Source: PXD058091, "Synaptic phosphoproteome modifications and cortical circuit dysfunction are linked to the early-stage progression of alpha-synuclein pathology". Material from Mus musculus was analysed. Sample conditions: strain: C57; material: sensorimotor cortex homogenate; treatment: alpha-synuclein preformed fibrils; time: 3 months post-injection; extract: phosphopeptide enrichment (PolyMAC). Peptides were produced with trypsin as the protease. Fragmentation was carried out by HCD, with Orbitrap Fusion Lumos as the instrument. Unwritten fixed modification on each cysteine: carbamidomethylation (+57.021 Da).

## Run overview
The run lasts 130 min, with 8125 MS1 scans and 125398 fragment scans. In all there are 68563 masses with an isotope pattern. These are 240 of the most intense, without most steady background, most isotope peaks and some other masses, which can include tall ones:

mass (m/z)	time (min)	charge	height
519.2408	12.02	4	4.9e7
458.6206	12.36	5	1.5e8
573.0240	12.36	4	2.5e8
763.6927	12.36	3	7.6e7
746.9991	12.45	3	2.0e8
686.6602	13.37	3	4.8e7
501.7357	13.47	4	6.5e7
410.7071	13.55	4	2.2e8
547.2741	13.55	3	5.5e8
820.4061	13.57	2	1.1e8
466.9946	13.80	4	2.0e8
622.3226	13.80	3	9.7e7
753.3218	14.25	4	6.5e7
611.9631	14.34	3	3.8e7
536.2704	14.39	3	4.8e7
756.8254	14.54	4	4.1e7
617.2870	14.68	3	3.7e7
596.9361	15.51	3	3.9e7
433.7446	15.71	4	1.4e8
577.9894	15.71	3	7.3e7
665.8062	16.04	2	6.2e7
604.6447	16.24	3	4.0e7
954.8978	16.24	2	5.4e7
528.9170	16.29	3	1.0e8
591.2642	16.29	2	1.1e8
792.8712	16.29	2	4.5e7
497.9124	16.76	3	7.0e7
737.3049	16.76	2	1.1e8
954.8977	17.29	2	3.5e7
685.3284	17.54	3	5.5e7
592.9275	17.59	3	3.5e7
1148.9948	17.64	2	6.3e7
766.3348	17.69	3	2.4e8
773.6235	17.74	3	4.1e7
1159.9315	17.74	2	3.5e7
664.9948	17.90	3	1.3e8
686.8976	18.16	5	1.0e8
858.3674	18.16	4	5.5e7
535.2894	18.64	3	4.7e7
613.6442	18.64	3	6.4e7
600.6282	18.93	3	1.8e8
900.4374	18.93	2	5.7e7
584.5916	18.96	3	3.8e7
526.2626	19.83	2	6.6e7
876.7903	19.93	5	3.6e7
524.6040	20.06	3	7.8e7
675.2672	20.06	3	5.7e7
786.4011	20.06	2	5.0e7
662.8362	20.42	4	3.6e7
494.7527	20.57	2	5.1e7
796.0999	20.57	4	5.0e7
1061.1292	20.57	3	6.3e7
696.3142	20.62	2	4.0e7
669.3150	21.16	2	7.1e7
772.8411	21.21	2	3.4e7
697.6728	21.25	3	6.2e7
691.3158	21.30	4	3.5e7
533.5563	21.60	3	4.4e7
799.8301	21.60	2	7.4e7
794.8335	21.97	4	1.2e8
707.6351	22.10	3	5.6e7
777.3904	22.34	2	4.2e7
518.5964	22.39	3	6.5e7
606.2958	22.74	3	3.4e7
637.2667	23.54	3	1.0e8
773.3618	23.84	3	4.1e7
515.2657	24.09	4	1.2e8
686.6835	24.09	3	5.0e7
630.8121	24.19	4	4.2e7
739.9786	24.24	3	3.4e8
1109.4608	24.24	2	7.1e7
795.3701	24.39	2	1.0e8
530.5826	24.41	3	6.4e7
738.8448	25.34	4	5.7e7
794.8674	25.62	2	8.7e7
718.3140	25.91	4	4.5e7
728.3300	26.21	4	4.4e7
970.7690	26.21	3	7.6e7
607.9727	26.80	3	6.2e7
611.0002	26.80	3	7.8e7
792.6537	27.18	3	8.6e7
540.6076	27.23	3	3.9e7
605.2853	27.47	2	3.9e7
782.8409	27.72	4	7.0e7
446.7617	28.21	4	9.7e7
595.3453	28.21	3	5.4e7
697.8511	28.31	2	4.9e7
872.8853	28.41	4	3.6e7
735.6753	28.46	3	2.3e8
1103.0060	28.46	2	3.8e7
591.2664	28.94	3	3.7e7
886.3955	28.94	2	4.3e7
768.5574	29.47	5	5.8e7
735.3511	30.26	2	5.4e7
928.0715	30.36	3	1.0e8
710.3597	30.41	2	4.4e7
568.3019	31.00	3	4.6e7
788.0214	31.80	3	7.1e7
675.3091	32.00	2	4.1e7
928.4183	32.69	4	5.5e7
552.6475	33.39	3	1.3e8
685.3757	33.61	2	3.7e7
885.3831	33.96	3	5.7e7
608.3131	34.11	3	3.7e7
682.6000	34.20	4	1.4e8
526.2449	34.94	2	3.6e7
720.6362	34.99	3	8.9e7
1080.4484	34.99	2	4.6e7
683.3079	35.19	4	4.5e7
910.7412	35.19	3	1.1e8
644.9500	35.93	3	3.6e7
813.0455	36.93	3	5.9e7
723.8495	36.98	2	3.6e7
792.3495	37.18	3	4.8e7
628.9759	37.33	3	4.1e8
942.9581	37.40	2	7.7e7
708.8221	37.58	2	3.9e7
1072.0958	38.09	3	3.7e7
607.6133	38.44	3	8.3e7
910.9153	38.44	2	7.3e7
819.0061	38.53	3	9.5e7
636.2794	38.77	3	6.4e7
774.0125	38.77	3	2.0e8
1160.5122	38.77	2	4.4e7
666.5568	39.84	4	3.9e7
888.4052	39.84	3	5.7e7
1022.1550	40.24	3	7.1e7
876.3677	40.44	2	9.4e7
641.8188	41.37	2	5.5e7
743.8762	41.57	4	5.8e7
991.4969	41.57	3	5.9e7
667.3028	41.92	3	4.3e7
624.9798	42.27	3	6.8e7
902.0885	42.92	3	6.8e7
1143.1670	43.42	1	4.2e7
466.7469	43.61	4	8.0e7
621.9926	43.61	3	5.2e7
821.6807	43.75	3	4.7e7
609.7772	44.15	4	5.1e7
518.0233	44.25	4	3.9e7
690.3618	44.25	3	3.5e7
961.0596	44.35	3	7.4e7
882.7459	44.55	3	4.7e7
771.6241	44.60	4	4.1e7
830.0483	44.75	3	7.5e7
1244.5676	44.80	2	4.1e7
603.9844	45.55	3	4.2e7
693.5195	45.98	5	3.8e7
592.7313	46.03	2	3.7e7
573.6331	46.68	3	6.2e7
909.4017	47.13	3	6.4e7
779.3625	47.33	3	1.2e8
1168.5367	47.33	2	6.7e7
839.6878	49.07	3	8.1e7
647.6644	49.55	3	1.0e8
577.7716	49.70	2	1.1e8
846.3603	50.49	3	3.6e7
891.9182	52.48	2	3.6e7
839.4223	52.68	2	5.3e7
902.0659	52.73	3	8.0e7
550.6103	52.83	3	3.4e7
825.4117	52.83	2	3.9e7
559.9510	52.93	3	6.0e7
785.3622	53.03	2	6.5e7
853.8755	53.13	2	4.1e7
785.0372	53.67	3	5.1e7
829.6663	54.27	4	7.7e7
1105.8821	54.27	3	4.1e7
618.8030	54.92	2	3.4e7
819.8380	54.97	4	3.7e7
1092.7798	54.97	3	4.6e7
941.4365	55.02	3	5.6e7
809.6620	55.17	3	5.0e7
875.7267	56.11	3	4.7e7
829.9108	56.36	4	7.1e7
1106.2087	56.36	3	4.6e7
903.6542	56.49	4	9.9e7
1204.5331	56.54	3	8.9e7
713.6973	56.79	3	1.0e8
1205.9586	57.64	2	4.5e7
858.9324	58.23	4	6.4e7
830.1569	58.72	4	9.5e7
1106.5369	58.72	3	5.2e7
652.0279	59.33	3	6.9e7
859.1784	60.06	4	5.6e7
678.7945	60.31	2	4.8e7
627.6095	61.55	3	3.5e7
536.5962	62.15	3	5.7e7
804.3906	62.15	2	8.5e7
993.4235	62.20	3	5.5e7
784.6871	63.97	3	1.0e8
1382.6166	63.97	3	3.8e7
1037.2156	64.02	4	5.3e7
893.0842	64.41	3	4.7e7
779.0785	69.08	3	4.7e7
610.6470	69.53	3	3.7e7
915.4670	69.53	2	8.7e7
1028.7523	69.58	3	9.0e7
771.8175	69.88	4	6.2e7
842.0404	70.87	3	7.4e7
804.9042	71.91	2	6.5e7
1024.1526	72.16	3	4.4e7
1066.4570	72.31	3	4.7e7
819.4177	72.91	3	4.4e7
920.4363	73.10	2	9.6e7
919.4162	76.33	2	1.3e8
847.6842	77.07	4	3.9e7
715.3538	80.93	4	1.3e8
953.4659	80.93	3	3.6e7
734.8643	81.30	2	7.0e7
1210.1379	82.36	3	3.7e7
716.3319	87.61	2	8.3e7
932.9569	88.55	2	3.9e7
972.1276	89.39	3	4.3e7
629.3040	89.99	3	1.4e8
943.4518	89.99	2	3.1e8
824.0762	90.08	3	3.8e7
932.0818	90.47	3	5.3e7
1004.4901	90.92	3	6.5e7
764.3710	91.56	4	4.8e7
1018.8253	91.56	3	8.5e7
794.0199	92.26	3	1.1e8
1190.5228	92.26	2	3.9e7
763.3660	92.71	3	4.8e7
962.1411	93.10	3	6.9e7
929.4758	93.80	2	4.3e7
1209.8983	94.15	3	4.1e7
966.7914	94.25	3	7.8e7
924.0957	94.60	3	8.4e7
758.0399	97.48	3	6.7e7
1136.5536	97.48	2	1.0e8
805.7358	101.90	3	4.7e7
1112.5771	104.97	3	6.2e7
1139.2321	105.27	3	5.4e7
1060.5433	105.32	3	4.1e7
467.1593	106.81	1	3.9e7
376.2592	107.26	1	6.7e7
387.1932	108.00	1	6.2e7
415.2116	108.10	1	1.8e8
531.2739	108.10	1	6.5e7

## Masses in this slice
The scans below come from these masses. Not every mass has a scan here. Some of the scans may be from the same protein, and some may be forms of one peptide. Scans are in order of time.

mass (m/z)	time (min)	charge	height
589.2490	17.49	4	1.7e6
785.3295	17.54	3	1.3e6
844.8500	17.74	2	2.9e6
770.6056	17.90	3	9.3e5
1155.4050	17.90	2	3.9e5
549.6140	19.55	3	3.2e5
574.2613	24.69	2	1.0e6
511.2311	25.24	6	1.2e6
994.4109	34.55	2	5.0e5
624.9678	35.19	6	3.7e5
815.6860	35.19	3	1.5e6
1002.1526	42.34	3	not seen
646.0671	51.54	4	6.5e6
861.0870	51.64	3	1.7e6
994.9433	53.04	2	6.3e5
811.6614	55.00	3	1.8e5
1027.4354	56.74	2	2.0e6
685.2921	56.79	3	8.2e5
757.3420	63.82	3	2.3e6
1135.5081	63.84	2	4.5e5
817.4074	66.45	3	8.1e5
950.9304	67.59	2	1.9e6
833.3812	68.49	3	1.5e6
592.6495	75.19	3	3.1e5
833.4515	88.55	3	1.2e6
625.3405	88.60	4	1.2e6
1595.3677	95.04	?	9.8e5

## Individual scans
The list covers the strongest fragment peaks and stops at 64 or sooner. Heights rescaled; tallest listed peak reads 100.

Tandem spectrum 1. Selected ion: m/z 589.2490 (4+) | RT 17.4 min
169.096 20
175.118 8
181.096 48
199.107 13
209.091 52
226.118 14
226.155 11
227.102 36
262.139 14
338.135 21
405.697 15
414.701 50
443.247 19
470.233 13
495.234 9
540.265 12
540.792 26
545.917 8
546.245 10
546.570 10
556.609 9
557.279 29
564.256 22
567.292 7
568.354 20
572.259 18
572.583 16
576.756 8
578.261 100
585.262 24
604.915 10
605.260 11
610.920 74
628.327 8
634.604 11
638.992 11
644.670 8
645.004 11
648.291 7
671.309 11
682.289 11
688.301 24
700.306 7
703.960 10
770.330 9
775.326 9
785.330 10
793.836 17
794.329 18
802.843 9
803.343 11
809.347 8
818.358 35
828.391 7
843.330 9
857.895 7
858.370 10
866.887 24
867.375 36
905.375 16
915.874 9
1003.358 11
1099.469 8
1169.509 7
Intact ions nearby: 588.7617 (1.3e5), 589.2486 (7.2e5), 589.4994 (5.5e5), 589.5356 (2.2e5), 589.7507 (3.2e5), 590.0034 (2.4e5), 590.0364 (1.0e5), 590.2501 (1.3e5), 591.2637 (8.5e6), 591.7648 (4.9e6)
Possible peptides:
1) EPEPAPPYHS[+79.9663]PEDSRDHADK [99%]
Protein: Isoform 12 of Potassium voltage-gated channel subfamily KQT member 2 (Kcnq2, Q9Z351-12) (or a close relative)
Interpreted peaks:
| m/z | ion |
|---|---|
| 199.107 | a2 |
| 209.091 | b2-H2O |
| 227.102 | b2 |
| 262.139 | y2 |
| 338.135 | b3-H2O |
| 405.697 | y7-H2O++ |
| 414.701 | y7++ |
| 470.233 | y4 |
| 495.234 | internal-PPYH |
| 576.756 | y10-NH3++ |
| 585.262 | y5 |
| 610.920 | y15+++ |
| 634.604 | y16+++ |
| 688.301 | y12-H3PO4++ |
| 785.330 | parent+++ |
| 818.358 | y14-H3PO4++ |
| 828.391 | y7 |
| 866.887 | y15-H3PO4++ |
| 915.874 | y15++ |
| 1169.509 | y10 |

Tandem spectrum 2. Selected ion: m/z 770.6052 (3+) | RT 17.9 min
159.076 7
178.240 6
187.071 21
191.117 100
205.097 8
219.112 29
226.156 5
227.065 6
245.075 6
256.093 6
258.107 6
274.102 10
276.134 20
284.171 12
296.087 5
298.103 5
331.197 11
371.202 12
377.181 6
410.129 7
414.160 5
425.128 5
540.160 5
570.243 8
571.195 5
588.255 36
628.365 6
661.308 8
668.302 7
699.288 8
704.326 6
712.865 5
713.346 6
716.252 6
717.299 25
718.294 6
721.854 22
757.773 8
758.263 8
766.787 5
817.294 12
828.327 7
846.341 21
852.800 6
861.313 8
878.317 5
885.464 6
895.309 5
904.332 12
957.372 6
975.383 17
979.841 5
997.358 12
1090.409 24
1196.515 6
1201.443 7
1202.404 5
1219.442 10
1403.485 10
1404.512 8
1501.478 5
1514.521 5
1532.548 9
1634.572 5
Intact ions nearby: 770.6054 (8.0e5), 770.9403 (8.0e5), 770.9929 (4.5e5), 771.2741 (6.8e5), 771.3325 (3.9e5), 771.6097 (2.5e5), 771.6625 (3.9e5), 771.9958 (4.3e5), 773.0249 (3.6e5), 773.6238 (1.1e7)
Possible peptides:
1) AFGESSTES[+79.9663]DEDEEEGCSHK [95%]
Protein: E3 ubiquitin-protein ligase PPP1R11 (Ppp1r11, A5A4Y9)
Interpreted peaks:
| m/z | ion |
|---|---|
| 159.076 | internal-GE-CO |
| 187.071 | internal-GE |
| 191.117 | a2 |
| 205.097 | internal-FG |
| 219.112 | b2 |
| 227.065 | internal-DE-H2O |
| 245.075 | internal-DE |
| 256.093 | internal-GES-H2O |
| 274.102 | internal-GES |
| 276.134 | b3 |
| 284.171 | y2 |
| 371.202 | y3 |
| 570.243 | y5-H2O |
| 588.255 | y5 |
| 699.288 | y6-H2O |
| 717.299 | y6 |
| 817.294 | y14-H3PO4++ |
| 828.327 | y7-H2O |
| 846.341 | y7 |
| 904.332 | y16-H3PO4++ |
| 957.372 | y8-H2O |
| 975.383 | y8 |
| 997.358 | y18-H3PO4++ |
| 1090.409 | y9 |
| 1201.443 | y10-H2O |
| 1219.442 | y10 |
| 1501.478 | y12 |
| 1532.548 | y13-H3PO4 |

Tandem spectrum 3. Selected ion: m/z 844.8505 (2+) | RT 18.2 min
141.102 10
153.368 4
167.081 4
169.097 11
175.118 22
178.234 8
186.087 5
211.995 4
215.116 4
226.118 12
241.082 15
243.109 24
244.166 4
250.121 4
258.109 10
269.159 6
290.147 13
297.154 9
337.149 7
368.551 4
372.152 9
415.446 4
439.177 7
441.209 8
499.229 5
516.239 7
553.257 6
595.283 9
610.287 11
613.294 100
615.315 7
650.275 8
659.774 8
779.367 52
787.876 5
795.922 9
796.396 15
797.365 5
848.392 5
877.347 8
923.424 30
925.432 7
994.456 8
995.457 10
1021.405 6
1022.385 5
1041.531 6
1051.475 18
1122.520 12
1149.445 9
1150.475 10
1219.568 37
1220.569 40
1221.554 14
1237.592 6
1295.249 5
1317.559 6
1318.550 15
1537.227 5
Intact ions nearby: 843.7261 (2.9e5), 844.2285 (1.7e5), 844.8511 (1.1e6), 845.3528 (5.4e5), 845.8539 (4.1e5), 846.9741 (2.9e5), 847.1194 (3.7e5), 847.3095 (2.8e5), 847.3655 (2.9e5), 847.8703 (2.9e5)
Possible peptides:
1) GGQEPAGAGSPS[+79.9663]PPEDR [99%]
Protein: Protocadherin 1 (Pcdh1, F7BJK1)
Interpreted peaks:
| m/z | ion |
|---|---|
| 141.102 | internal-PA-CO |
| 169.097 | internal-PA |
| 175.118 | y1 |
| 186.087 | internal-GQ |
| 215.116 | a3 |
| 226.118 | internal-PAG |
| 243.109 | b3 |
| 258.109 | internal-QE |
| 290.147 | y2 |
| 297.154 | internal-PAGA |
| 372.152 | b4 |
| 441.209 | internal-PAGAGS |
| 516.239 | y4 |
| 595.283 | y5-H2O |
| 610.287 | y13-H3PO4++ |
| 613.294 | y5 |
| 650.275 | y13-H2O++ |
| 779.367 | y7-H3PO4 |
| 877.347 | y7 |
| 923.424 | y9-H3PO4 |
| 994.456 | y10-H3PO4 |
| 1021.405 | y9 |
| 1051.475 | y11-H3PO4 |
| 1122.520 | y12-H3PO4 |
| 1149.445 | y11 |
| 1219.568 | y13-H3PO4 |
| 1220.569 | y13-H3PO4 iso1 |
| 1317.559 | y13 |

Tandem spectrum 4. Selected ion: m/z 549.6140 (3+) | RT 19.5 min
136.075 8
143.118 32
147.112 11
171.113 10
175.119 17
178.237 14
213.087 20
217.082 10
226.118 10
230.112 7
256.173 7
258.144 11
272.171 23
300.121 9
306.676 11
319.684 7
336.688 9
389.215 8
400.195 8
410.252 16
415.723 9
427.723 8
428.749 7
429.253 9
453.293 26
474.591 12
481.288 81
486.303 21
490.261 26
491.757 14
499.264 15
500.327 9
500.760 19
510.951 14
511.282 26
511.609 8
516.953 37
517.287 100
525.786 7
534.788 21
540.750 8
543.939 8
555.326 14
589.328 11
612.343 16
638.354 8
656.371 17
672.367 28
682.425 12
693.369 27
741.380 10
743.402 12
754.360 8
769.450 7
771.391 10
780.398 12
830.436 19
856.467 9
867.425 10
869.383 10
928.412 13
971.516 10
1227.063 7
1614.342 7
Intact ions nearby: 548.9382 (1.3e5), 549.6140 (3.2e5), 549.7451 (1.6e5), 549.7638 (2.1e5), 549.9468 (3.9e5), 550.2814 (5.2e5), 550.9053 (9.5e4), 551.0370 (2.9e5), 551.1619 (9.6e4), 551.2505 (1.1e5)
Possible peptides:
1) RVPGAPDSSLS[+79.9663]PQKK [75%]
2) RVPGAPDSS[+79.9663]LSPQKK [20%]
Positional isomers that this scan does not fully resolve.
Protein: S-adenosyl-L-methionine-dependent tRNA 4-demethylwyosine synthase TYW1 (Tyw1, Q8BJM7)
Interpreted peaks, assuming the first:
| m/z | ion |
|---|---|
| 147.112 | y1 |
| 226.118 | internal-PGA |
| 256.173 | b2 |
| 300.121 | internal-PDS |
| 410.252 | b4 |
| 428.749 | y8-H3PO4++ |
| 453.293 | a5 |
| 481.288 | b5 |
| 500.327 | y4 |
| 516.953 | parent-H3PO4+++ |
| 534.788 | y10-H3PO4++ |
| 543.939 | parent-NH3+++ |
| 682.425 | y6-H3PO4 |
| 693.369 | b7 |
| 769.450 | y7-H3PO4 |
| 780.398 | b8 |
| 867.425 | b9 |
| 971.516 | y9-H3PO4 |

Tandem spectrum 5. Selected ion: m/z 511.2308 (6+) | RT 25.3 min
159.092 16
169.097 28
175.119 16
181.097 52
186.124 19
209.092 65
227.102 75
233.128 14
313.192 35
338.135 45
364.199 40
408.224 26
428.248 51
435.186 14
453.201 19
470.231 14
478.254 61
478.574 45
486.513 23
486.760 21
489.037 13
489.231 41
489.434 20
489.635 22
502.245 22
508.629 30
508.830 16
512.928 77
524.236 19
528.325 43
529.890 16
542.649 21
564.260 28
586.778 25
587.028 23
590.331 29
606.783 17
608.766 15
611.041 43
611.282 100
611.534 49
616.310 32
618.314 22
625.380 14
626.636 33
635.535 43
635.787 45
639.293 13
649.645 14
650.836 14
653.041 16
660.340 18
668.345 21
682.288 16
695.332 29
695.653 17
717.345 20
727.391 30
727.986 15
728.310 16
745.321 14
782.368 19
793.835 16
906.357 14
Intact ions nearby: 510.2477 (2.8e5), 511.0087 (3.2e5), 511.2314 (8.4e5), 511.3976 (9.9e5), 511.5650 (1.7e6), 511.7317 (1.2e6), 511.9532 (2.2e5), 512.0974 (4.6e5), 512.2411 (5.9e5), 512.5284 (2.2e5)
Possible peptides:
1) EPEPAPPYHS[+79.9663]PEDSRDHADKHGCIIK [70%]
2) EPEPAPPYHSPEDS[+79.9663]RDHADKHGCIIK [15%]
3) none of these [15%]
Positional isomers that this scan does not fully resolve.
Protein: Isoform 12 of Potassium voltage-gated channel subfamily KQT member 2 (Kcnq2, Q9Z351-12) (or a close relative)
Interpreted peaks, assuming the first:
| m/z | ion |
|---|---|
| 209.092 | b2-H2O |
| 227.102 | b2 |
| 338.135 | b3-H2O |
| 364.199 | y6++ |
| 428.248 | y7++ |
| 435.186 | b4-H2O |
| 453.201 | b4 |
| 512.928 | y13+++ |
| 524.236 | b5 |
| 590.331 | y5 |
| 626.636 | y16+++ |
| 727.391 | y6 |
| 727.986 | y18+++ |

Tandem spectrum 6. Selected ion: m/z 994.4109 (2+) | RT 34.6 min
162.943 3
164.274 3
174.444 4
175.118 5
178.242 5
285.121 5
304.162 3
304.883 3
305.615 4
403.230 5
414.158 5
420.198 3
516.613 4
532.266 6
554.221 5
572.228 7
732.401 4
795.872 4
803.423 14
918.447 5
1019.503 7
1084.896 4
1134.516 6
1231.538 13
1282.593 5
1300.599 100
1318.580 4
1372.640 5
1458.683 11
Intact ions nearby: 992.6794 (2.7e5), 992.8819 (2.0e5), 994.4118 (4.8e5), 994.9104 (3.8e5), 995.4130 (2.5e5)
Possible peptides:
1) GSGTESAPS[+79.9663]DTDASLEVER [95%]
Protein: Tectonin beta-propeller repeat-containing protein 1 (Tecpr1, Q80VP0)
Interpreted peaks:
| m/z | ion |
|---|---|
| 175.118 | y1 |
| 285.121 | b4-H2O |
| 304.162 | y2 |
| 403.230 | y3 |
| 414.158 | b5-H2O |
| 532.266 | y4 |
| 572.228 | b7-H2O |
| 732.401 | y6 |
| 803.423 | y7 |
| 918.447 | y8 |
| 1019.503 | y9 |
| 1134.516 | y10 |
| 1300.599 | y12-H3PO4 |
| 1458.683 | y14-H3PO4 |

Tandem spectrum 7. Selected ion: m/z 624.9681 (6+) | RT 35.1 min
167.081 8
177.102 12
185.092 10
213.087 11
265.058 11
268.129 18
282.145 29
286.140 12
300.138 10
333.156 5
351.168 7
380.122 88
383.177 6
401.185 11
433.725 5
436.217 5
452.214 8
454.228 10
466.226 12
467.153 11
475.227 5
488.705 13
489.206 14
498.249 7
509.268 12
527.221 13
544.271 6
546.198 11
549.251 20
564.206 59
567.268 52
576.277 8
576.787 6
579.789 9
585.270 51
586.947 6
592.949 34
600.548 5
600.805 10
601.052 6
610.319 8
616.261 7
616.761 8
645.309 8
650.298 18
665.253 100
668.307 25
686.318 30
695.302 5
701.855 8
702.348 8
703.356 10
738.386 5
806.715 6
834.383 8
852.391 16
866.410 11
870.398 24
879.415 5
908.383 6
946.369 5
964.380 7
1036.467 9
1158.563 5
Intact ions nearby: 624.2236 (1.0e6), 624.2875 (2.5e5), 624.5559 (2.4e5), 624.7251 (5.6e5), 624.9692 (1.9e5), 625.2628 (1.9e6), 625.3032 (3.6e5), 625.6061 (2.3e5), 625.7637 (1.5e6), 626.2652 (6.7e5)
Possible peptides:
1) GFQPSRPTAQQEPDGKPASS[+79.9663]PVIMASQTTHKEEK [30%]
2) GFQPS[+79.9663]RPTAQQEPDGKPASSPVIMASQTTHKEEK [10%]
3) GFQPSRPT[+79.9663]AQQEPDGKPASSPVIMASQTTHKEEK [10%]
4) GFQPSRPTAQQEPDGKPAS[+79.9663]SPVIMASQTTHKEEK [10%]
5) none of these [40%]
Positional isomers that this scan does not fully resolve.
Protein: Coatomer subunit beta' (Copb2, O55029), if the peptide is right
Interpreted peaks, assuming the first:
| m/z | ion |
|---|---|
| 177.102 | a2 |
| 333.156 | b3 |
| 436.217 | b8++ |
| 544.271 | y9++ |
| 579.789 | y10++ |
| 645.309 | y11++ |
| 701.855 | y12++ |
| 806.715 | y22+++ |
| 1158.563 | y10 |

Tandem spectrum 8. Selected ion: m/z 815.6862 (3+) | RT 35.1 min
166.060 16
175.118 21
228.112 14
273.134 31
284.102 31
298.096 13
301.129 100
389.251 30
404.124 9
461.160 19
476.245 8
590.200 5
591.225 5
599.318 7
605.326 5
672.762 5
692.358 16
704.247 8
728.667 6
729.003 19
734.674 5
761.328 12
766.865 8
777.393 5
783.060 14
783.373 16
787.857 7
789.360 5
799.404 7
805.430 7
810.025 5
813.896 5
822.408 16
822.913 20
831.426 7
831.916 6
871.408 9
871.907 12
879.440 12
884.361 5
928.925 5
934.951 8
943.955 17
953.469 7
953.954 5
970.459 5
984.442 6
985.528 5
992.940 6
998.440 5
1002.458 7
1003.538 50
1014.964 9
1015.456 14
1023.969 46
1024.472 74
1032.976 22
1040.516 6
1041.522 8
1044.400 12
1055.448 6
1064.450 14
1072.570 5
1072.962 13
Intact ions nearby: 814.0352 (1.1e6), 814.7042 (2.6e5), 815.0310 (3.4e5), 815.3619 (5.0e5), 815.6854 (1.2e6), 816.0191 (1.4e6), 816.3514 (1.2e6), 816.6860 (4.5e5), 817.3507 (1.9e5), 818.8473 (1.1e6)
Possible peptides:
1) YHCENPASCRS[+79.9663]PTLSTDTLR [95%]
Protein: IQ motif and SEC7 domain-containing protein 3 (Iqsec3, Q3TES0)
Interpreted peaks:
| m/z | ion |
|---|---|
| 175.118 | y1 |
| 273.134 | a2 |
| 298.096 | internal-HC |
| 301.129 | b2 |
| 389.251 | y3 |
| 404.124 | internal-CEN |
| 461.160 | b3 |
| 590.200 | b4 |
| 605.326 | y5 |
| 672.762 | b11-H3PO4++ |
| 692.358 | y6 |
| 704.247 | b5 |
| 761.328 | y19+++ |
| 805.430 | y7 |
| 822.408 | y15-H3PO4++ |
| 822.913 | y15-H3PO4++ iso1 |
| 871.408 | y15++ |
| 871.907 | y15++ iso1 |
| 879.440 | y16-H3PO4++ |
| 943.955 | y17-H3PO4++ |
| 984.442 | y17-NH3++ |
| 985.528 | y9-H2O |
| 992.940 | y17++ |
| 1003.538 | y9 |
| 1023.969 | y18-H3PO4++ |
| 1024.472 | y18-H3PO4++ iso1 |
| 1064.450 | y18-NH3++ |
| 1072.570 | y10-H3PO4 |
| 1072.962 | y18++ |

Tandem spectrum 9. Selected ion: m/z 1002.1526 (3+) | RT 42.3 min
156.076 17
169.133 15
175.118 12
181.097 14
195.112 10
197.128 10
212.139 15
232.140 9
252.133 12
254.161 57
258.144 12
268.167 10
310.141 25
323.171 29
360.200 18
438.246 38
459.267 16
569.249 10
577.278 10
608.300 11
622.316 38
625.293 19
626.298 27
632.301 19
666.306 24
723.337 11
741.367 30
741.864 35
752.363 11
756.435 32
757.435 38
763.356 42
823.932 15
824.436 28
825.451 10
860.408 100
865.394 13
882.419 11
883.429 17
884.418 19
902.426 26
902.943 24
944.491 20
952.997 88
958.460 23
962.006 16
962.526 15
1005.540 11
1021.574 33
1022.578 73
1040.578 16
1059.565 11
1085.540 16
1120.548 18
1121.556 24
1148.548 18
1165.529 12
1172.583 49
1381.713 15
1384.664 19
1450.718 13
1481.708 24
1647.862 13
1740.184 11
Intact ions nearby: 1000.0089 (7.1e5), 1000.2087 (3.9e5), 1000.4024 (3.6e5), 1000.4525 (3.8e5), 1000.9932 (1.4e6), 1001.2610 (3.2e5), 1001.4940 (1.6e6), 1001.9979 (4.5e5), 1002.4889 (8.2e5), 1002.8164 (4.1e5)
Possible peptides:
1) RPTT[+79.9663]PAPTPTTPPQPPDPSKPPPGPMQH [65%]
2) RPT[+79.9663]TPAPTPTTPPQPPDPSKPPPGPMQH [15%]
3) RPTTPAPT[+79.9663]PTTPPQPPDPSKPPPGPMQH [5%]
4) none of these [15%]
Positional isomers that this scan does not fully resolve.
Protein: E3 ubiquitin-protein ligase PPP1R11 (Ppp1r11, A5A4Y9)
Interpreted peaks, assuming the first:
| m/z | ion |
|---|---|
| 156.076 | y1 |
| 252.133 | internal-PPG |
| 254.161 | b2 |
| 310.141 | internal-PPD |
| 323.171 | internal-PPQ |
| 438.246 | b4-H3PO4 |
| 569.249 | y5 |
| 577.278 | internal-PPPGPM |
| 622.316 | internal-PTTPPQ |
| 632.301 | internal-PPQPPD |
| 666.306 | y6 |
| 741.367 | y14++ |
| 741.864 | y14++ iso1 |
| 763.356 | y7 |
| 860.408 | y8 |
| 884.418 | b8-H2O |
| 902.426 | b8 |
| 1121.556 | b21++ |
| 1172.583 | y11 |
| 1384.664 | y13 |
| 1481.708 | y14 |

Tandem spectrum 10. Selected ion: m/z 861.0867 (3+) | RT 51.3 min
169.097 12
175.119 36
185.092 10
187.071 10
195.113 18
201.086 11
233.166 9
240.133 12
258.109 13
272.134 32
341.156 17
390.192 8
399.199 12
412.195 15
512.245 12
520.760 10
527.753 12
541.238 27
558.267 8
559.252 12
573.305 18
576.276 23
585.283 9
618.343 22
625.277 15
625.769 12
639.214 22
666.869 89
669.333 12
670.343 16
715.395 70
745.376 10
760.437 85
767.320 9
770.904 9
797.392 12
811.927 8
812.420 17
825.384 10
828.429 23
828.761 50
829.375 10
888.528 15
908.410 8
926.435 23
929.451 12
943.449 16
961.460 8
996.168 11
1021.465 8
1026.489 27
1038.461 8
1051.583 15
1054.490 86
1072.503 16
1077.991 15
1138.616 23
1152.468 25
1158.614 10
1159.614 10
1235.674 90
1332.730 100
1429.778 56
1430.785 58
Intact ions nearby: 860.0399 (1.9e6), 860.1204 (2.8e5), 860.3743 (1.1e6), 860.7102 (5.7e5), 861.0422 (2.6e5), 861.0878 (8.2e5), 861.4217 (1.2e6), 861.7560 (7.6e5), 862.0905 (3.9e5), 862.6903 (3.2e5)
Possible peptides:
1) RDS[+79.9663]AEKQEQPPPSYKPLFLDR [99%]
Protein: Proline-rich protein 7 (Prr7, Q3V0I2)
Interpreted peaks:
| m/z | ion |
|---|---|
| 175.119 | y1 |
| 185.092 | internal-PS |
| 195.113 | internal-PP |
| 201.086 | internal-AE |
| 258.109 | internal-QE |
| 272.134 | b2 |
| 341.156 | b3-H3PO4 |
| 399.199 | b7-H3PO4++ |
| 412.195 | b4-H3PO4 |
| 527.753 | b9-H3PO4++ |
| 541.238 | b5-H3PO4 |
| 573.305 | internal-PPSYK |
| 576.276 | b10-H3PO4++ |
| 618.343 | y10++ |
| 639.214 | b5 |
| 666.869 | y11++ |
| 669.333 | b6-H3PO4 |
| 715.395 | y12++ |
| 760.437 | y6 |
| 770.904 | y13-NH3++ |
| 797.392 | b7-H3PO4 |
| 828.429 | parent-H3PO4+++ |
| 828.761 | parent-H3PO4+++ iso1 |
| 888.528 | y7 |
| 926.435 | b8-H3PO4 |
| 1051.583 | y8 |
| 1054.490 | b9-H3PO4 |
| 1138.616 | y9 |
| 1152.468 | b9 |
| 1235.674 | y10 |
| 1332.730 | y11 |
| 1429.778 | y12 |
| 1430.785 | y12 iso1 |

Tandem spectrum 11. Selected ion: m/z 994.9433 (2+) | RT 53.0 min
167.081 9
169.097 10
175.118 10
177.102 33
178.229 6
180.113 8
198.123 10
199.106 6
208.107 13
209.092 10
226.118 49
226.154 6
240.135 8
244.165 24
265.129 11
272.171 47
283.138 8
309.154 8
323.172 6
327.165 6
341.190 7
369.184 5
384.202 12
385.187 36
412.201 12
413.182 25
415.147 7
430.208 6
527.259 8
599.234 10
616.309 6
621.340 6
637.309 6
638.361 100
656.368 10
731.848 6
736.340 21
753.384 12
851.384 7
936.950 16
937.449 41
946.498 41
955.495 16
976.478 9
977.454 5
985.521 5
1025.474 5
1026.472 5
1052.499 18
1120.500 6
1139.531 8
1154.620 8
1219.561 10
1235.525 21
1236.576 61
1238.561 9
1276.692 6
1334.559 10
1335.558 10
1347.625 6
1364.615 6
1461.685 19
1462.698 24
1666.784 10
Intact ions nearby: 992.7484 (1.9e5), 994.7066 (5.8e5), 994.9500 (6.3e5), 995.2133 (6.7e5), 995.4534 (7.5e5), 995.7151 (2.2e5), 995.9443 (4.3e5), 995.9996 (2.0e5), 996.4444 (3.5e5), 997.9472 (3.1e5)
Possible peptides:
1) QPGFPQPSPSDDPSLS[+79.9663]PR [98%]
Protein: Protein phosphatase 1 regulatory subunit 14A (Ppp1r14a, Q91VC7)
Interpreted peaks:
| m/z | ion |
|---|---|
| 175.118 | y1 |
| 198.123 | a2 |
| 208.107 | b2-H2O |
| 209.092 | b2-NH3 |
| 226.118 | b2 |
| 265.129 | b3-H2O |
| 272.171 | y2 |
| 283.138 | b3 |
| 323.172 | internal-PQP |
| 341.190 | y3-H3PO4 |
| 412.201 | b4-H2O |
| 413.182 | b4-NH3 |
| 415.147 | internal-PSDD |
| 430.208 | b4 |
| 527.259 | b5 |
| 637.309 | b6-H2O |
| 638.361 | y6-H3PO4 |
| 736.340 | y6 |
| 753.384 | y7-H3PO4 |
| 1052.499 | y10-H3PO4 |
| 1120.500 | b11-H2O |
| 1139.531 | y11-H3PO4 |
| 1235.525 | b12-H2O |
| 1236.576 | y12-H3PO4 |
| 1334.559 | y12 |
| 1335.558 | y12 iso1 |
| 1461.685 | y14-H3PO4 |
| 1462.698 | y14-H3PO4 iso1 |

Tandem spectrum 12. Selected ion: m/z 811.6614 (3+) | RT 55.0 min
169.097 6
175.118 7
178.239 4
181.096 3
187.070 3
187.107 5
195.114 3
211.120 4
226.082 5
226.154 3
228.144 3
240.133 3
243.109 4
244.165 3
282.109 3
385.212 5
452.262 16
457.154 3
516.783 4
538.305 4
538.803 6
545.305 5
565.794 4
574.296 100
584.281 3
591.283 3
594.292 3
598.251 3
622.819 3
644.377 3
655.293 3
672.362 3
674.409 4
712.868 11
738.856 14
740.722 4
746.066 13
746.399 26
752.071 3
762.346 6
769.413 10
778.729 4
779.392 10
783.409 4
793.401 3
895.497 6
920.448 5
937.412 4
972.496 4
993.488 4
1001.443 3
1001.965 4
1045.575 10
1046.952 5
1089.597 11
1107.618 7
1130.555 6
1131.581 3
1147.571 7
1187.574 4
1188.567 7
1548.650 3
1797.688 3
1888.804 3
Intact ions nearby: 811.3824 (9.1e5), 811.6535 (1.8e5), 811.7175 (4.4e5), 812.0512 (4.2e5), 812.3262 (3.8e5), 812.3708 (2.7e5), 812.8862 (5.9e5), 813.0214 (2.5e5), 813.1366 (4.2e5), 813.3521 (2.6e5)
Possible peptides:
1) NQEEDCT[+79.9663]PRDDFSDVEQLR [90%]
Protein: NEDD4 family-interacting protein 2 (Ndfip2, Q91ZP6)
Interpreted peaks:
| m/z | ion |
|---|---|
| 175.118 | y1 |
| 226.082 | b2-NH3 |
| 243.109 | b2 |
| 545.305 | y4 |
| 644.377 | y5 |
| 738.856 | y12++ |
| 993.488 | y8 |
| 1046.952 | y17-H3PO4++ |

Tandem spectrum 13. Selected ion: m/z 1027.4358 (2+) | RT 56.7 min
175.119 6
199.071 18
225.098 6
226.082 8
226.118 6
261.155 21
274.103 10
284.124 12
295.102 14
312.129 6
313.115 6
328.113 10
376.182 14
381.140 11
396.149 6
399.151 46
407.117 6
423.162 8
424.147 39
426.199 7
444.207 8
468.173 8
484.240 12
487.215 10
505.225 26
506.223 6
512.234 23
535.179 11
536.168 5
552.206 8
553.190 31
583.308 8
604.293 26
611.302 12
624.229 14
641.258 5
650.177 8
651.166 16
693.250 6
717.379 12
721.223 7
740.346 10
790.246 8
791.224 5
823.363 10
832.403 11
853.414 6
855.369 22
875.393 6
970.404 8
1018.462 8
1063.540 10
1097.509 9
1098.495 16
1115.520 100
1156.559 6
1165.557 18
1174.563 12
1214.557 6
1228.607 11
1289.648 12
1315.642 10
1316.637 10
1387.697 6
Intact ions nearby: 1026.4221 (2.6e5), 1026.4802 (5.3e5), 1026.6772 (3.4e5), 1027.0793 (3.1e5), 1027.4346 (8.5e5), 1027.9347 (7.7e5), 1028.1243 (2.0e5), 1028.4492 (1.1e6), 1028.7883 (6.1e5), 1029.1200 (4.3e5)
Possible peptides:
1) QNS[+79.9663]EEASLPGEDIVEDNK [99%]
Protein: Isoform 12 of Potassium voltage-gated channel subfamily KQT member 2 (Kcnq2, Q9Z351-12) (or a close relative)
Interpreted peaks:
| m/z | ion |
|---|---|
| 225.098 | b2-H2O |
| 226.082 | b2-NH3 |
| 261.155 | y2 |
| 284.124 | internal-PGE |
| 312.129 | b3-H3PO4 |
| 376.182 | y3 |
| 399.151 | internal-PGED |
| 487.215 | y4-H2O |
| 505.225 | y4 |
| 512.234 | internal-PGEDI |
| 604.293 | y5 |
| 611.302 | internal-PGEDIV |
| 641.258 | b6-H3PO4 |
| 650.177 | b5-H2O |
| 651.166 | b5-NH3 |
| 717.379 | y6 |
| 721.223 | b6-H2O |
| 832.403 | y7 |
| 1018.462 | y9 |
| 1097.509 | y10-H2O |
| 1098.495 | y10-NH3 |
| 1115.520 | y10 |
| 1228.607 | y11 |
| 1315.642 | y12 |
| 1316.637 | y12 iso1 |

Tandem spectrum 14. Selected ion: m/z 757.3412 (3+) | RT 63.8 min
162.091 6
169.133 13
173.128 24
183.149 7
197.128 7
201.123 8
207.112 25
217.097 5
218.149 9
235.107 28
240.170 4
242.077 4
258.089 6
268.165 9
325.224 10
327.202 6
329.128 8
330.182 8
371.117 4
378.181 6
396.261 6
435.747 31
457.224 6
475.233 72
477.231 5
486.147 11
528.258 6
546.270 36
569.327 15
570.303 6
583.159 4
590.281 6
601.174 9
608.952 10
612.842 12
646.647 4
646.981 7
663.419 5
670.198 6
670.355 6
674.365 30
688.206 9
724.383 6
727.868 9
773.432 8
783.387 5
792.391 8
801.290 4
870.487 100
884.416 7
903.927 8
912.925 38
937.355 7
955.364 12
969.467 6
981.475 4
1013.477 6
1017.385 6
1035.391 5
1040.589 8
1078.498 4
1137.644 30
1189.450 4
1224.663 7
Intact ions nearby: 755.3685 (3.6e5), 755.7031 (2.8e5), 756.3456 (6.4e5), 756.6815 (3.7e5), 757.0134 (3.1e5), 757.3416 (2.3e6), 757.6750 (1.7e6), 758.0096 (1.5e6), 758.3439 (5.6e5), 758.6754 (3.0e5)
Possible peptides:
1) FSIGS[+79.9663]DEDDSPGLPVKAPCAK [99%]
Protein: Anion exchange protein 3 (Slc4a3, P16283)
Interpreted peaks:
| m/z | ion |
|---|---|
| 169.133 | internal-PV-CO |
| 197.128 | internal-PV |
| 201.123 | y2-NH3 |
| 207.112 | a2 |
| 217.097 | b2-H2O |
| 218.149 | y2 |
| 235.107 | b2 |
| 258.089 | internal-PC |
| 268.165 | internal-PGL |
| 325.224 | internal-PVK |
| 329.128 | internal-APC |
| 330.182 | b3-H2O |
| 378.181 | y3 |
| 396.261 | internal-PVKA |
| 435.747 | y8++ |
| 457.224 | y4-H2O |
| 475.233 | y4 |
| 546.270 | y5 |
| 569.327 | y11++ |
| 612.842 | y12++ |
| 670.355 | y13++ |
| 674.365 | y6 |
| 727.868 | y14++ |
| 773.432 | y7 |
| 783.387 | y15-H2O++ |
| 792.391 | y15++ |
| 870.487 | y8 |
| 884.416 | y17-H3PO4++ |
| 912.925 | y18-H3PO4++ |
| 969.467 | y19-H3PO4++ |
| 1035.391 | b10-H3PO4 |
| 1040.589 | y10 |
| 1137.644 | y11 |

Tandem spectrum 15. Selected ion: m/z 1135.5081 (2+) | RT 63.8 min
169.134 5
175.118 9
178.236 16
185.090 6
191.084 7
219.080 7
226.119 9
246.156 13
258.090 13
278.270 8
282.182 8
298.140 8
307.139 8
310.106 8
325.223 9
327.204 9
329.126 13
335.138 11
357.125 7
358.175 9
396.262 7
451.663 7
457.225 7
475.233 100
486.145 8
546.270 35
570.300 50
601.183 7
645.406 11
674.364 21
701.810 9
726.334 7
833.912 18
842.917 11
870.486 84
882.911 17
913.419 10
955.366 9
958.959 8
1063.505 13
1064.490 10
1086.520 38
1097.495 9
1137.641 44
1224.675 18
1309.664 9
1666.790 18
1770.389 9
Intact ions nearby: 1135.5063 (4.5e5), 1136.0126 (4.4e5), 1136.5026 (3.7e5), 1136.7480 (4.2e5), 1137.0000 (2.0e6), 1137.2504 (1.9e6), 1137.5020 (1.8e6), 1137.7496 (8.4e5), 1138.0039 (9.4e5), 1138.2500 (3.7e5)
The same neutral mass as scan 14, in a different charge state and at about the same time. A modification may sit on another residue here, which would move the fragments between the two sites. Recurring here: that scan's y4, y5, y6, y8 and y11.
Possible peptides:
1) FS[+79.9663]IGSDEDDSPGLPVKAPCAK [55%]
2) FSIGS[+79.9663]DEDDSPGLPVKAPCAK [30%]
3) none of these [15%]
Positional isomers that this scan does not fully resolve.
Protein: Anion exchange protein 3 (Slc4a3, P16283)
Interpreted peaks, assuming the first:
| m/z | ion |
|---|---|
| 185.090 | internal-SP |
| 258.090 | internal-PC |
| 325.223 | internal-PVK |
| 329.126 | internal-APC |
| 396.262 | internal-PVKA |
| 457.225 | y4-H2O |
| 475.233 | y4 |
| 546.270 | y5 |
| 674.364 | y6 |
| 870.486 | y8 |
| 913.419 | y18-NH3++ |
| 1086.520 | parent-H3PO4++ |
| 1137.641 | y11 |
| 1224.675 | y12 |

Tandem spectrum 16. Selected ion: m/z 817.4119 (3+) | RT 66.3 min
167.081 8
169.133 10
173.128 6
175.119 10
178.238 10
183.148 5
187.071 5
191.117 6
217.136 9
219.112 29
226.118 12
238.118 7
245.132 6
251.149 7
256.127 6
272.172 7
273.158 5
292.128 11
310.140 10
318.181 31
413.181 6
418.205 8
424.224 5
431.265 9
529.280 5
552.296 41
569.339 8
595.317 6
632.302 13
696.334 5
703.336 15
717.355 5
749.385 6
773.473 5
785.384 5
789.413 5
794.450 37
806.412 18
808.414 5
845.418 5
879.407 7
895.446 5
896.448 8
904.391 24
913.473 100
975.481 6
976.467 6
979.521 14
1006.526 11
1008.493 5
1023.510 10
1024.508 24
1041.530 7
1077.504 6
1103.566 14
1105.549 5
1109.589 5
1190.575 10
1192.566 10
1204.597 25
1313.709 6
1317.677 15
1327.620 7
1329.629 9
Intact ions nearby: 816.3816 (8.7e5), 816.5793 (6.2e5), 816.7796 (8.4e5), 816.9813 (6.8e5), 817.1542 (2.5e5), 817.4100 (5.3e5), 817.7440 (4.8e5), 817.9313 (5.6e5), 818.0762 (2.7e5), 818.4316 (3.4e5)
Possible peptides:
1) GAPAPSPPTS[+79.9663]PPPLPPDPQPSPLR [40%]
2) GAPAPS[+79.9663]PPTSPPPLPPDPQPSPLR [40%]
3) GAPAPSPPT[+79.9663]SPPPLPPDPQPSPLR [5%]
Positional isomers that this scan does not fully resolve.
Protein: IQ motif and SEC7 domain-containing protein 3 (Iqsec3, Q3TES0)
Interpreted peaks, assuming the first:
| m/z | ion |
|---|---|
| 175.119 | y1 |
| 226.118 | b3 |
| 238.118 | internal-APS-H2O |
| 256.127 | internal-APS |
| 310.140 | internal-PPD |
| 552.296 | y10++ |
| 569.339 | y5 |
| 794.450 | y7 |
| 845.418 | b10-H3PO4 |
| 1006.526 | y9 |
| 1103.566 | y10 |
| 1313.709 | y12 |
| 1329.629 | b14-H2O |
Further peaks fit a co-eluting peptide: FAVLYQPLAGNDQAK, charge 2, m/z 817.93; its peaks: b2 219.112, b3 318.181, b4 431.265, y6 632.302, y7 703.336, y9 913.473, y10 1041.530, y11 1204.597, y12 1317.677

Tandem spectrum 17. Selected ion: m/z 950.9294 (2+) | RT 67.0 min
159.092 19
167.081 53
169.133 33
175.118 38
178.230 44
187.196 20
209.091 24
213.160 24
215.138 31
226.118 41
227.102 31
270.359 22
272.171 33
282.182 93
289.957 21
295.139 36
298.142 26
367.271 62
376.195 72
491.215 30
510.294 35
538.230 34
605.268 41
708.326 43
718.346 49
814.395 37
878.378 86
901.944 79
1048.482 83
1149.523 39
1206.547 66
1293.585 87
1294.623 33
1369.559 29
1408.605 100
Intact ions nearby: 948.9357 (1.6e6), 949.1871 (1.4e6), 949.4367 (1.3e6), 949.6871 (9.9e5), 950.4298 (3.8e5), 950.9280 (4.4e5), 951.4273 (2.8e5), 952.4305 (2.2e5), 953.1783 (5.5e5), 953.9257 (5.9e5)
Possible peptides:
1) VLS[+79.9663]LDSGTVACLNDSNR [99%]
Protein: Pecanex-like protein 1 (Pcnx1, Q9QYC1)
Interpreted peaks:
| m/z | ion |
|---|---|
| 175.118 | y1 |
| 213.160 | b2 |
| 282.182 | b3-H3PO4 |
| 376.195 | y3 |
| 491.215 | y4 |
| 510.294 | b5-H3PO4 |
| 605.268 | y5 |
| 718.346 | y6 |
| 878.378 | y7 |
| 901.944 | parent-H3PO4++ |
| 1048.482 | y9 |
| 1149.523 | y10 |
| 1206.547 | y11 |
| 1293.585 | y12 |
| 1408.605 | y13 |

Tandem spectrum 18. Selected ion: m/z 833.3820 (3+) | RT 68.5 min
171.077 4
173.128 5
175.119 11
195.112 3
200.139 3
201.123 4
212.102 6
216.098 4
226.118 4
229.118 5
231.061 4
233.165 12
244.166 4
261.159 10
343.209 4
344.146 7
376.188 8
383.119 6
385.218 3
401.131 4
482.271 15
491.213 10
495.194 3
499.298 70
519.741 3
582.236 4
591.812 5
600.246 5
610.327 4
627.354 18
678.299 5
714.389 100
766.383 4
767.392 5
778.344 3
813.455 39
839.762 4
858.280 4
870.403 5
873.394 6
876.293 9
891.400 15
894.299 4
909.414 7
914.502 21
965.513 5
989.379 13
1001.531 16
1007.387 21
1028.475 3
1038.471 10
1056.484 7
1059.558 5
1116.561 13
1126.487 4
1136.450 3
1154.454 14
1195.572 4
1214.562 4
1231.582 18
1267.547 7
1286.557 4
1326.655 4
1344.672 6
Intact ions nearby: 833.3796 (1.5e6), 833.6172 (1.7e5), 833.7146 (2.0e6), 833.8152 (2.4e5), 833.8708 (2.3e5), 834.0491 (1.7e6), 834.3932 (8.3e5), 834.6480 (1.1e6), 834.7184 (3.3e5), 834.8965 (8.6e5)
Possible peptides:
1) KYSS[+79.9663]CSTIFLDDSTVSQPNLR [40%]
2) KYS[+79.9663]SCSTIFLDDSTVSQPNLR [35%]
3) KYSSCS[+79.9663]TIFLDDSTVSQPNLR [15%]
Positional isomers that this scan does not fully resolve.
Protein: Cyclin-Y-like protein 1 (Ccnyl1, D3YUJ3)
Interpreted peaks, assuming the first:
| m/z | ion |
|---|---|
| 173.128 | internal-TV-CO |
| 175.119 | y1 |
| 201.123 | internal-TV |
| 212.102 | internal-PN |
| 216.098 | internal-SQ |
| 226.118 | internal-QP |
| 229.118 | internal-LD |
| 231.061 | internal-DD |
| 233.165 | internal-IF-CO |
| 261.159 | internal-IF |
| 344.146 | internal-LDD |
| 376.188 | internal-FLD |
| 385.218 | y3-NH3 |
| 482.271 | y4-NH3 |
| 491.213 | internal-FLDD |
| 495.194 | b8-H2O++ |
| 499.298 | y4 |
| 610.327 | y5-NH3 |
| 627.354 | y5 |
| 714.389 | y6 |
| 813.455 | y7 |
| 876.293 | b7-H2O |
| 894.299 | b7 |
| 909.414 | b8-H3PO4 |
| 914.502 | y8 |
| 989.379 | b8-H2O |
| 1001.531 | y9 |
| 1007.387 | b8 |
| 1056.484 | b9-H3PO4 |
| 1116.561 | y10 |
| 1136.450 | b9-H2O |
| 1154.454 | b9 |
| 1214.562 | y11-NH3 |
| 1231.582 | y11 |
| 1267.547 | b10 |
| 1326.655 | y12-H2O |
| 1344.672 | y12 |

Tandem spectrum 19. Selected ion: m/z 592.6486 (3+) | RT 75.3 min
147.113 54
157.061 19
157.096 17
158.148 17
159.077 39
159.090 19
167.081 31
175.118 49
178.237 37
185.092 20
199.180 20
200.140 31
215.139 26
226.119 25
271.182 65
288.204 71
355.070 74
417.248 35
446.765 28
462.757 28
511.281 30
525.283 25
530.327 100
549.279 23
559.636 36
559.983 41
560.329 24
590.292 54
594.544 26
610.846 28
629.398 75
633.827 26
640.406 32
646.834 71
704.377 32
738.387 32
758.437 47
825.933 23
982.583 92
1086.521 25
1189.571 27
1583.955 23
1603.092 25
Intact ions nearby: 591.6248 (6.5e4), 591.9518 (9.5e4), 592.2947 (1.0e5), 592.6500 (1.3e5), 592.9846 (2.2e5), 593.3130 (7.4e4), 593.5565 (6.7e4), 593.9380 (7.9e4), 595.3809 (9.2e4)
Possible peptides:
1) AKLEQALS[+79.9663]PEVLELR [99%]
Protein: BolA-like protein 1 (Bola1, Q9D8S9)
Interpreted peaks:
| m/z | ion |
|---|---|
| 175.118 | y1 |
| 200.140 | b2 |
| 271.182 | y2-NH3 |
| 288.204 | y2 |
| 417.248 | y3 |
| 462.757 | y8-H3PO4++ |
| 525.283 | b10-H3PO4++ |
| 530.327 | y4 |
| 559.983 | parent-H3PO4+++ |
| 629.398 | y5 |
| 758.437 | y6 |
| 1189.571 | y10-NH3 |

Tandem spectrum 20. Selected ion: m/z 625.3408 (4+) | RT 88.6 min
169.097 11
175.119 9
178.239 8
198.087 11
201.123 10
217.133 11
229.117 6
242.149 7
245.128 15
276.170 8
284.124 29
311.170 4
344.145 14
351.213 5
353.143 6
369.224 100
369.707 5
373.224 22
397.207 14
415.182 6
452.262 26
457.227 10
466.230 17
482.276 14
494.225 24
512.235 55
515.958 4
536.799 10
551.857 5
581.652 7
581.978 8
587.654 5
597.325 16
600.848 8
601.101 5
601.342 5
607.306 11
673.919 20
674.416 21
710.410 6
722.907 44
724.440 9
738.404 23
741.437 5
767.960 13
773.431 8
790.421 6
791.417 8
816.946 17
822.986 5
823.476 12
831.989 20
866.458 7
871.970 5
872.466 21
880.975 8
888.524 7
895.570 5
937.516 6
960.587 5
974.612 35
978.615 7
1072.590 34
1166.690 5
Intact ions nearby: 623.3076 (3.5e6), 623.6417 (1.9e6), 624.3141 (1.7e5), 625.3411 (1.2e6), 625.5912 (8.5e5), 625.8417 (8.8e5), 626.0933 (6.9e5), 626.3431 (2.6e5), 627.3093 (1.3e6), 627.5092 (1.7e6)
Possible peptides:
1) PADLDLIQSTPFKPLALKT[+79.9663]PPR [99%]
Protein: Mitochondrial fission factor (Mff, Q6PCP5)
Interpreted peaks:
| m/z | ion |
|---|---|
| 169.097 | b2 |
| 175.119 | y1 |
| 201.123 | internal-DL-CO |
| 217.133 | internal-PF-CO |
| 229.117 | internal-DL |
| 242.149 | internal-IQ |
| 245.128 | internal-PF |
| 276.170 | internal-FK |
| 284.124 | b3 |
| 344.145 | internal-DLD |
| 351.213 | y3-H2O |
| 369.224 | y3 |
| 373.224 | internal-PFK |
| 397.207 | b4 |
| 415.182 | internal-ADLD |
| 452.262 | y4-H3PO4 |
| 457.227 | internal-DLDL |
| 482.276 | y12+++ |
| 494.225 | b5-H2O |
| 512.235 | b5 |
| 515.958 | y13+++ |
| 536.799 | y9++ |
| 551.857 | y10-H3PO4++ |
| 587.654 | y15+++ |
| 600.848 | y10++ |
| 607.306 | b6-H2O |
| 673.919 | y12-H3PO4++ |
| 674.416 | y12-H3PO4++ iso1 |
| 710.410 | a7 |
| 722.907 | y12++ |
| 724.440 | y13-H3PO4++ |
| 738.404 | b7 |
| 767.960 | y14-H3PO4++ |
| 773.431 | y13++ |
| 791.417 | y6 |
| 816.946 | y14++ |
| 831.989 | y15-H3PO4++ |
| 866.458 | b8 |
| 871.970 | y15-H2O++ |
| 872.466 | y15-NH3++ |
| 880.975 | y15++ |
| 888.524 | y16-H3PO4++ |
| 937.516 | y16++ |
| 974.612 | y9-H3PO4 |
| 1072.590 | y9 |

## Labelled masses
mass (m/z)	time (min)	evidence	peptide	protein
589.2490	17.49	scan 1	EPEPAPPYHS[+79.9663]PEDSRDHADK	Kcnq2 (or a close relative)
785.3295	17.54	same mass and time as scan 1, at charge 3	EPEPAPPYHS[+79.9663]PEDSRDHADK	Kcnq2 (or a close relative)
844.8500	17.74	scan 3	GGQEPAGAGSPS[+79.9663]PPEDR	Pcdh1
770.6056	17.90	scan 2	AFGESSTES[+79.9663]DEDEEEGCSHK	Ppp1r11
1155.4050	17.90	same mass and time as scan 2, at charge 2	AFGESSTES[+79.9663]DEDEEEGCSHK	Ppp1r11
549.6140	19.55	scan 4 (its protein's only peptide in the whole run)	RVPGAPDSSLS[+79.9663]PQKK (site uncertain)	Tyw1 (rests on one peptide)
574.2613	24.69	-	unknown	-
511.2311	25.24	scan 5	EPEPAPPYHS[+79.9663]PEDSRDHADKHGCIIK (site uncertain)	Kcnq2 (or a close relative)
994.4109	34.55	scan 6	GSGTESAPS[+79.9663]DTDASLEVER	Tecpr1
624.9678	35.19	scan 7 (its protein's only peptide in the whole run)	GFQPSRPTAQQEPDGKPASS[+79.9663]PVIMASQTTHKEEK (only a guess)	Copb2, if the peptide is right (rests on one peptide)
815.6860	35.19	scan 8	YHCENPASCRS[+79.9663]PTLSTDTLR	Iqsec3
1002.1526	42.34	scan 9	RPTT[+79.9663]PAPTPTTPPQPPDPSKPPPGPMQH (site uncertain)	Ppp1r11
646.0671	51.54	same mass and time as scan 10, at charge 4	RDS[+79.9663]AEKQEQPPPSYKPLFLDR	Prr7
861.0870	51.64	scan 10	RDS[+79.9663]AEKQEQPPPSYKPLFLDR	Prr7
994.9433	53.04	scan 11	QPGFPQPSPSDDPSLS[+79.9663]PR	Ppp1r14a
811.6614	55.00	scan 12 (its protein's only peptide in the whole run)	NQEEDCT[+79.9663]PRDDFSDVEQLR	Ndfip2 (rests on one peptide)
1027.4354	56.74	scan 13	QNS[+79.9663]EEASLPGEDIVEDNK	Kcnq2 (or a close relative)
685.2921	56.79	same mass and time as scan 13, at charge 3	QNS[+79.9663]EEASLPGEDIVEDNK	Kcnq2 (or a close relative)
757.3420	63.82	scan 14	FSIGS[+79.9663]DEDDSPGLPVKAPCAK	Slc4a3
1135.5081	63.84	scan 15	FS[+79.9663]IGSDEDDSPGLPVKAPCAK (site uncertain)	Slc4a3
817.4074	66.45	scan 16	GAPAPSPPTS[+79.9663]PPPLPPDPQPSPLR (site uncertain)	Iqsec3
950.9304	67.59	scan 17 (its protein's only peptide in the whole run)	VLS[+79.9663]LDSGTVACLNDSNR	Pcnx1 (rests on one peptide)
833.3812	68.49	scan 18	KYSS[+79.9663]CSTIFLDDSTVSQPNLR (site uncertain)	Ccnyl1
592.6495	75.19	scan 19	AKLEQALS[+79.9663]PEVLELR	Bola1
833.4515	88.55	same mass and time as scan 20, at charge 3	PADLDLIQSTPFKPLALKT[+79.9663]PPR	Mff
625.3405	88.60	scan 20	PADLDLIQSTPFKPLALKT[+79.9663]PPR	Mff
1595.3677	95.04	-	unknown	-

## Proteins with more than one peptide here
- Scans 1, 5 and 13: 3 peptides of Isoform 12 of Potassium voltage-gated channel subfamily KQT member 2 (Kcnq2, Q9Z351-12). These scans cover residues 505-522 and 664-689 of its 870 residues. Each could also come from a close relative.
- Scans 2 and 9: 2 peptides of E3 ubiquitin-protein ligase PPP1R11 (Ppp1r11, A5A4Y9). These scans cover residues 74-93 and 104-131 of its 131 residues.
- Scans 8 and 16: 2 peptides of IQ motif and SEC7 domain-containing protein 3 (Iqsec3, Q3TES0). These scans cover residues 636-655 and 1063-1086 of its 1195 residues.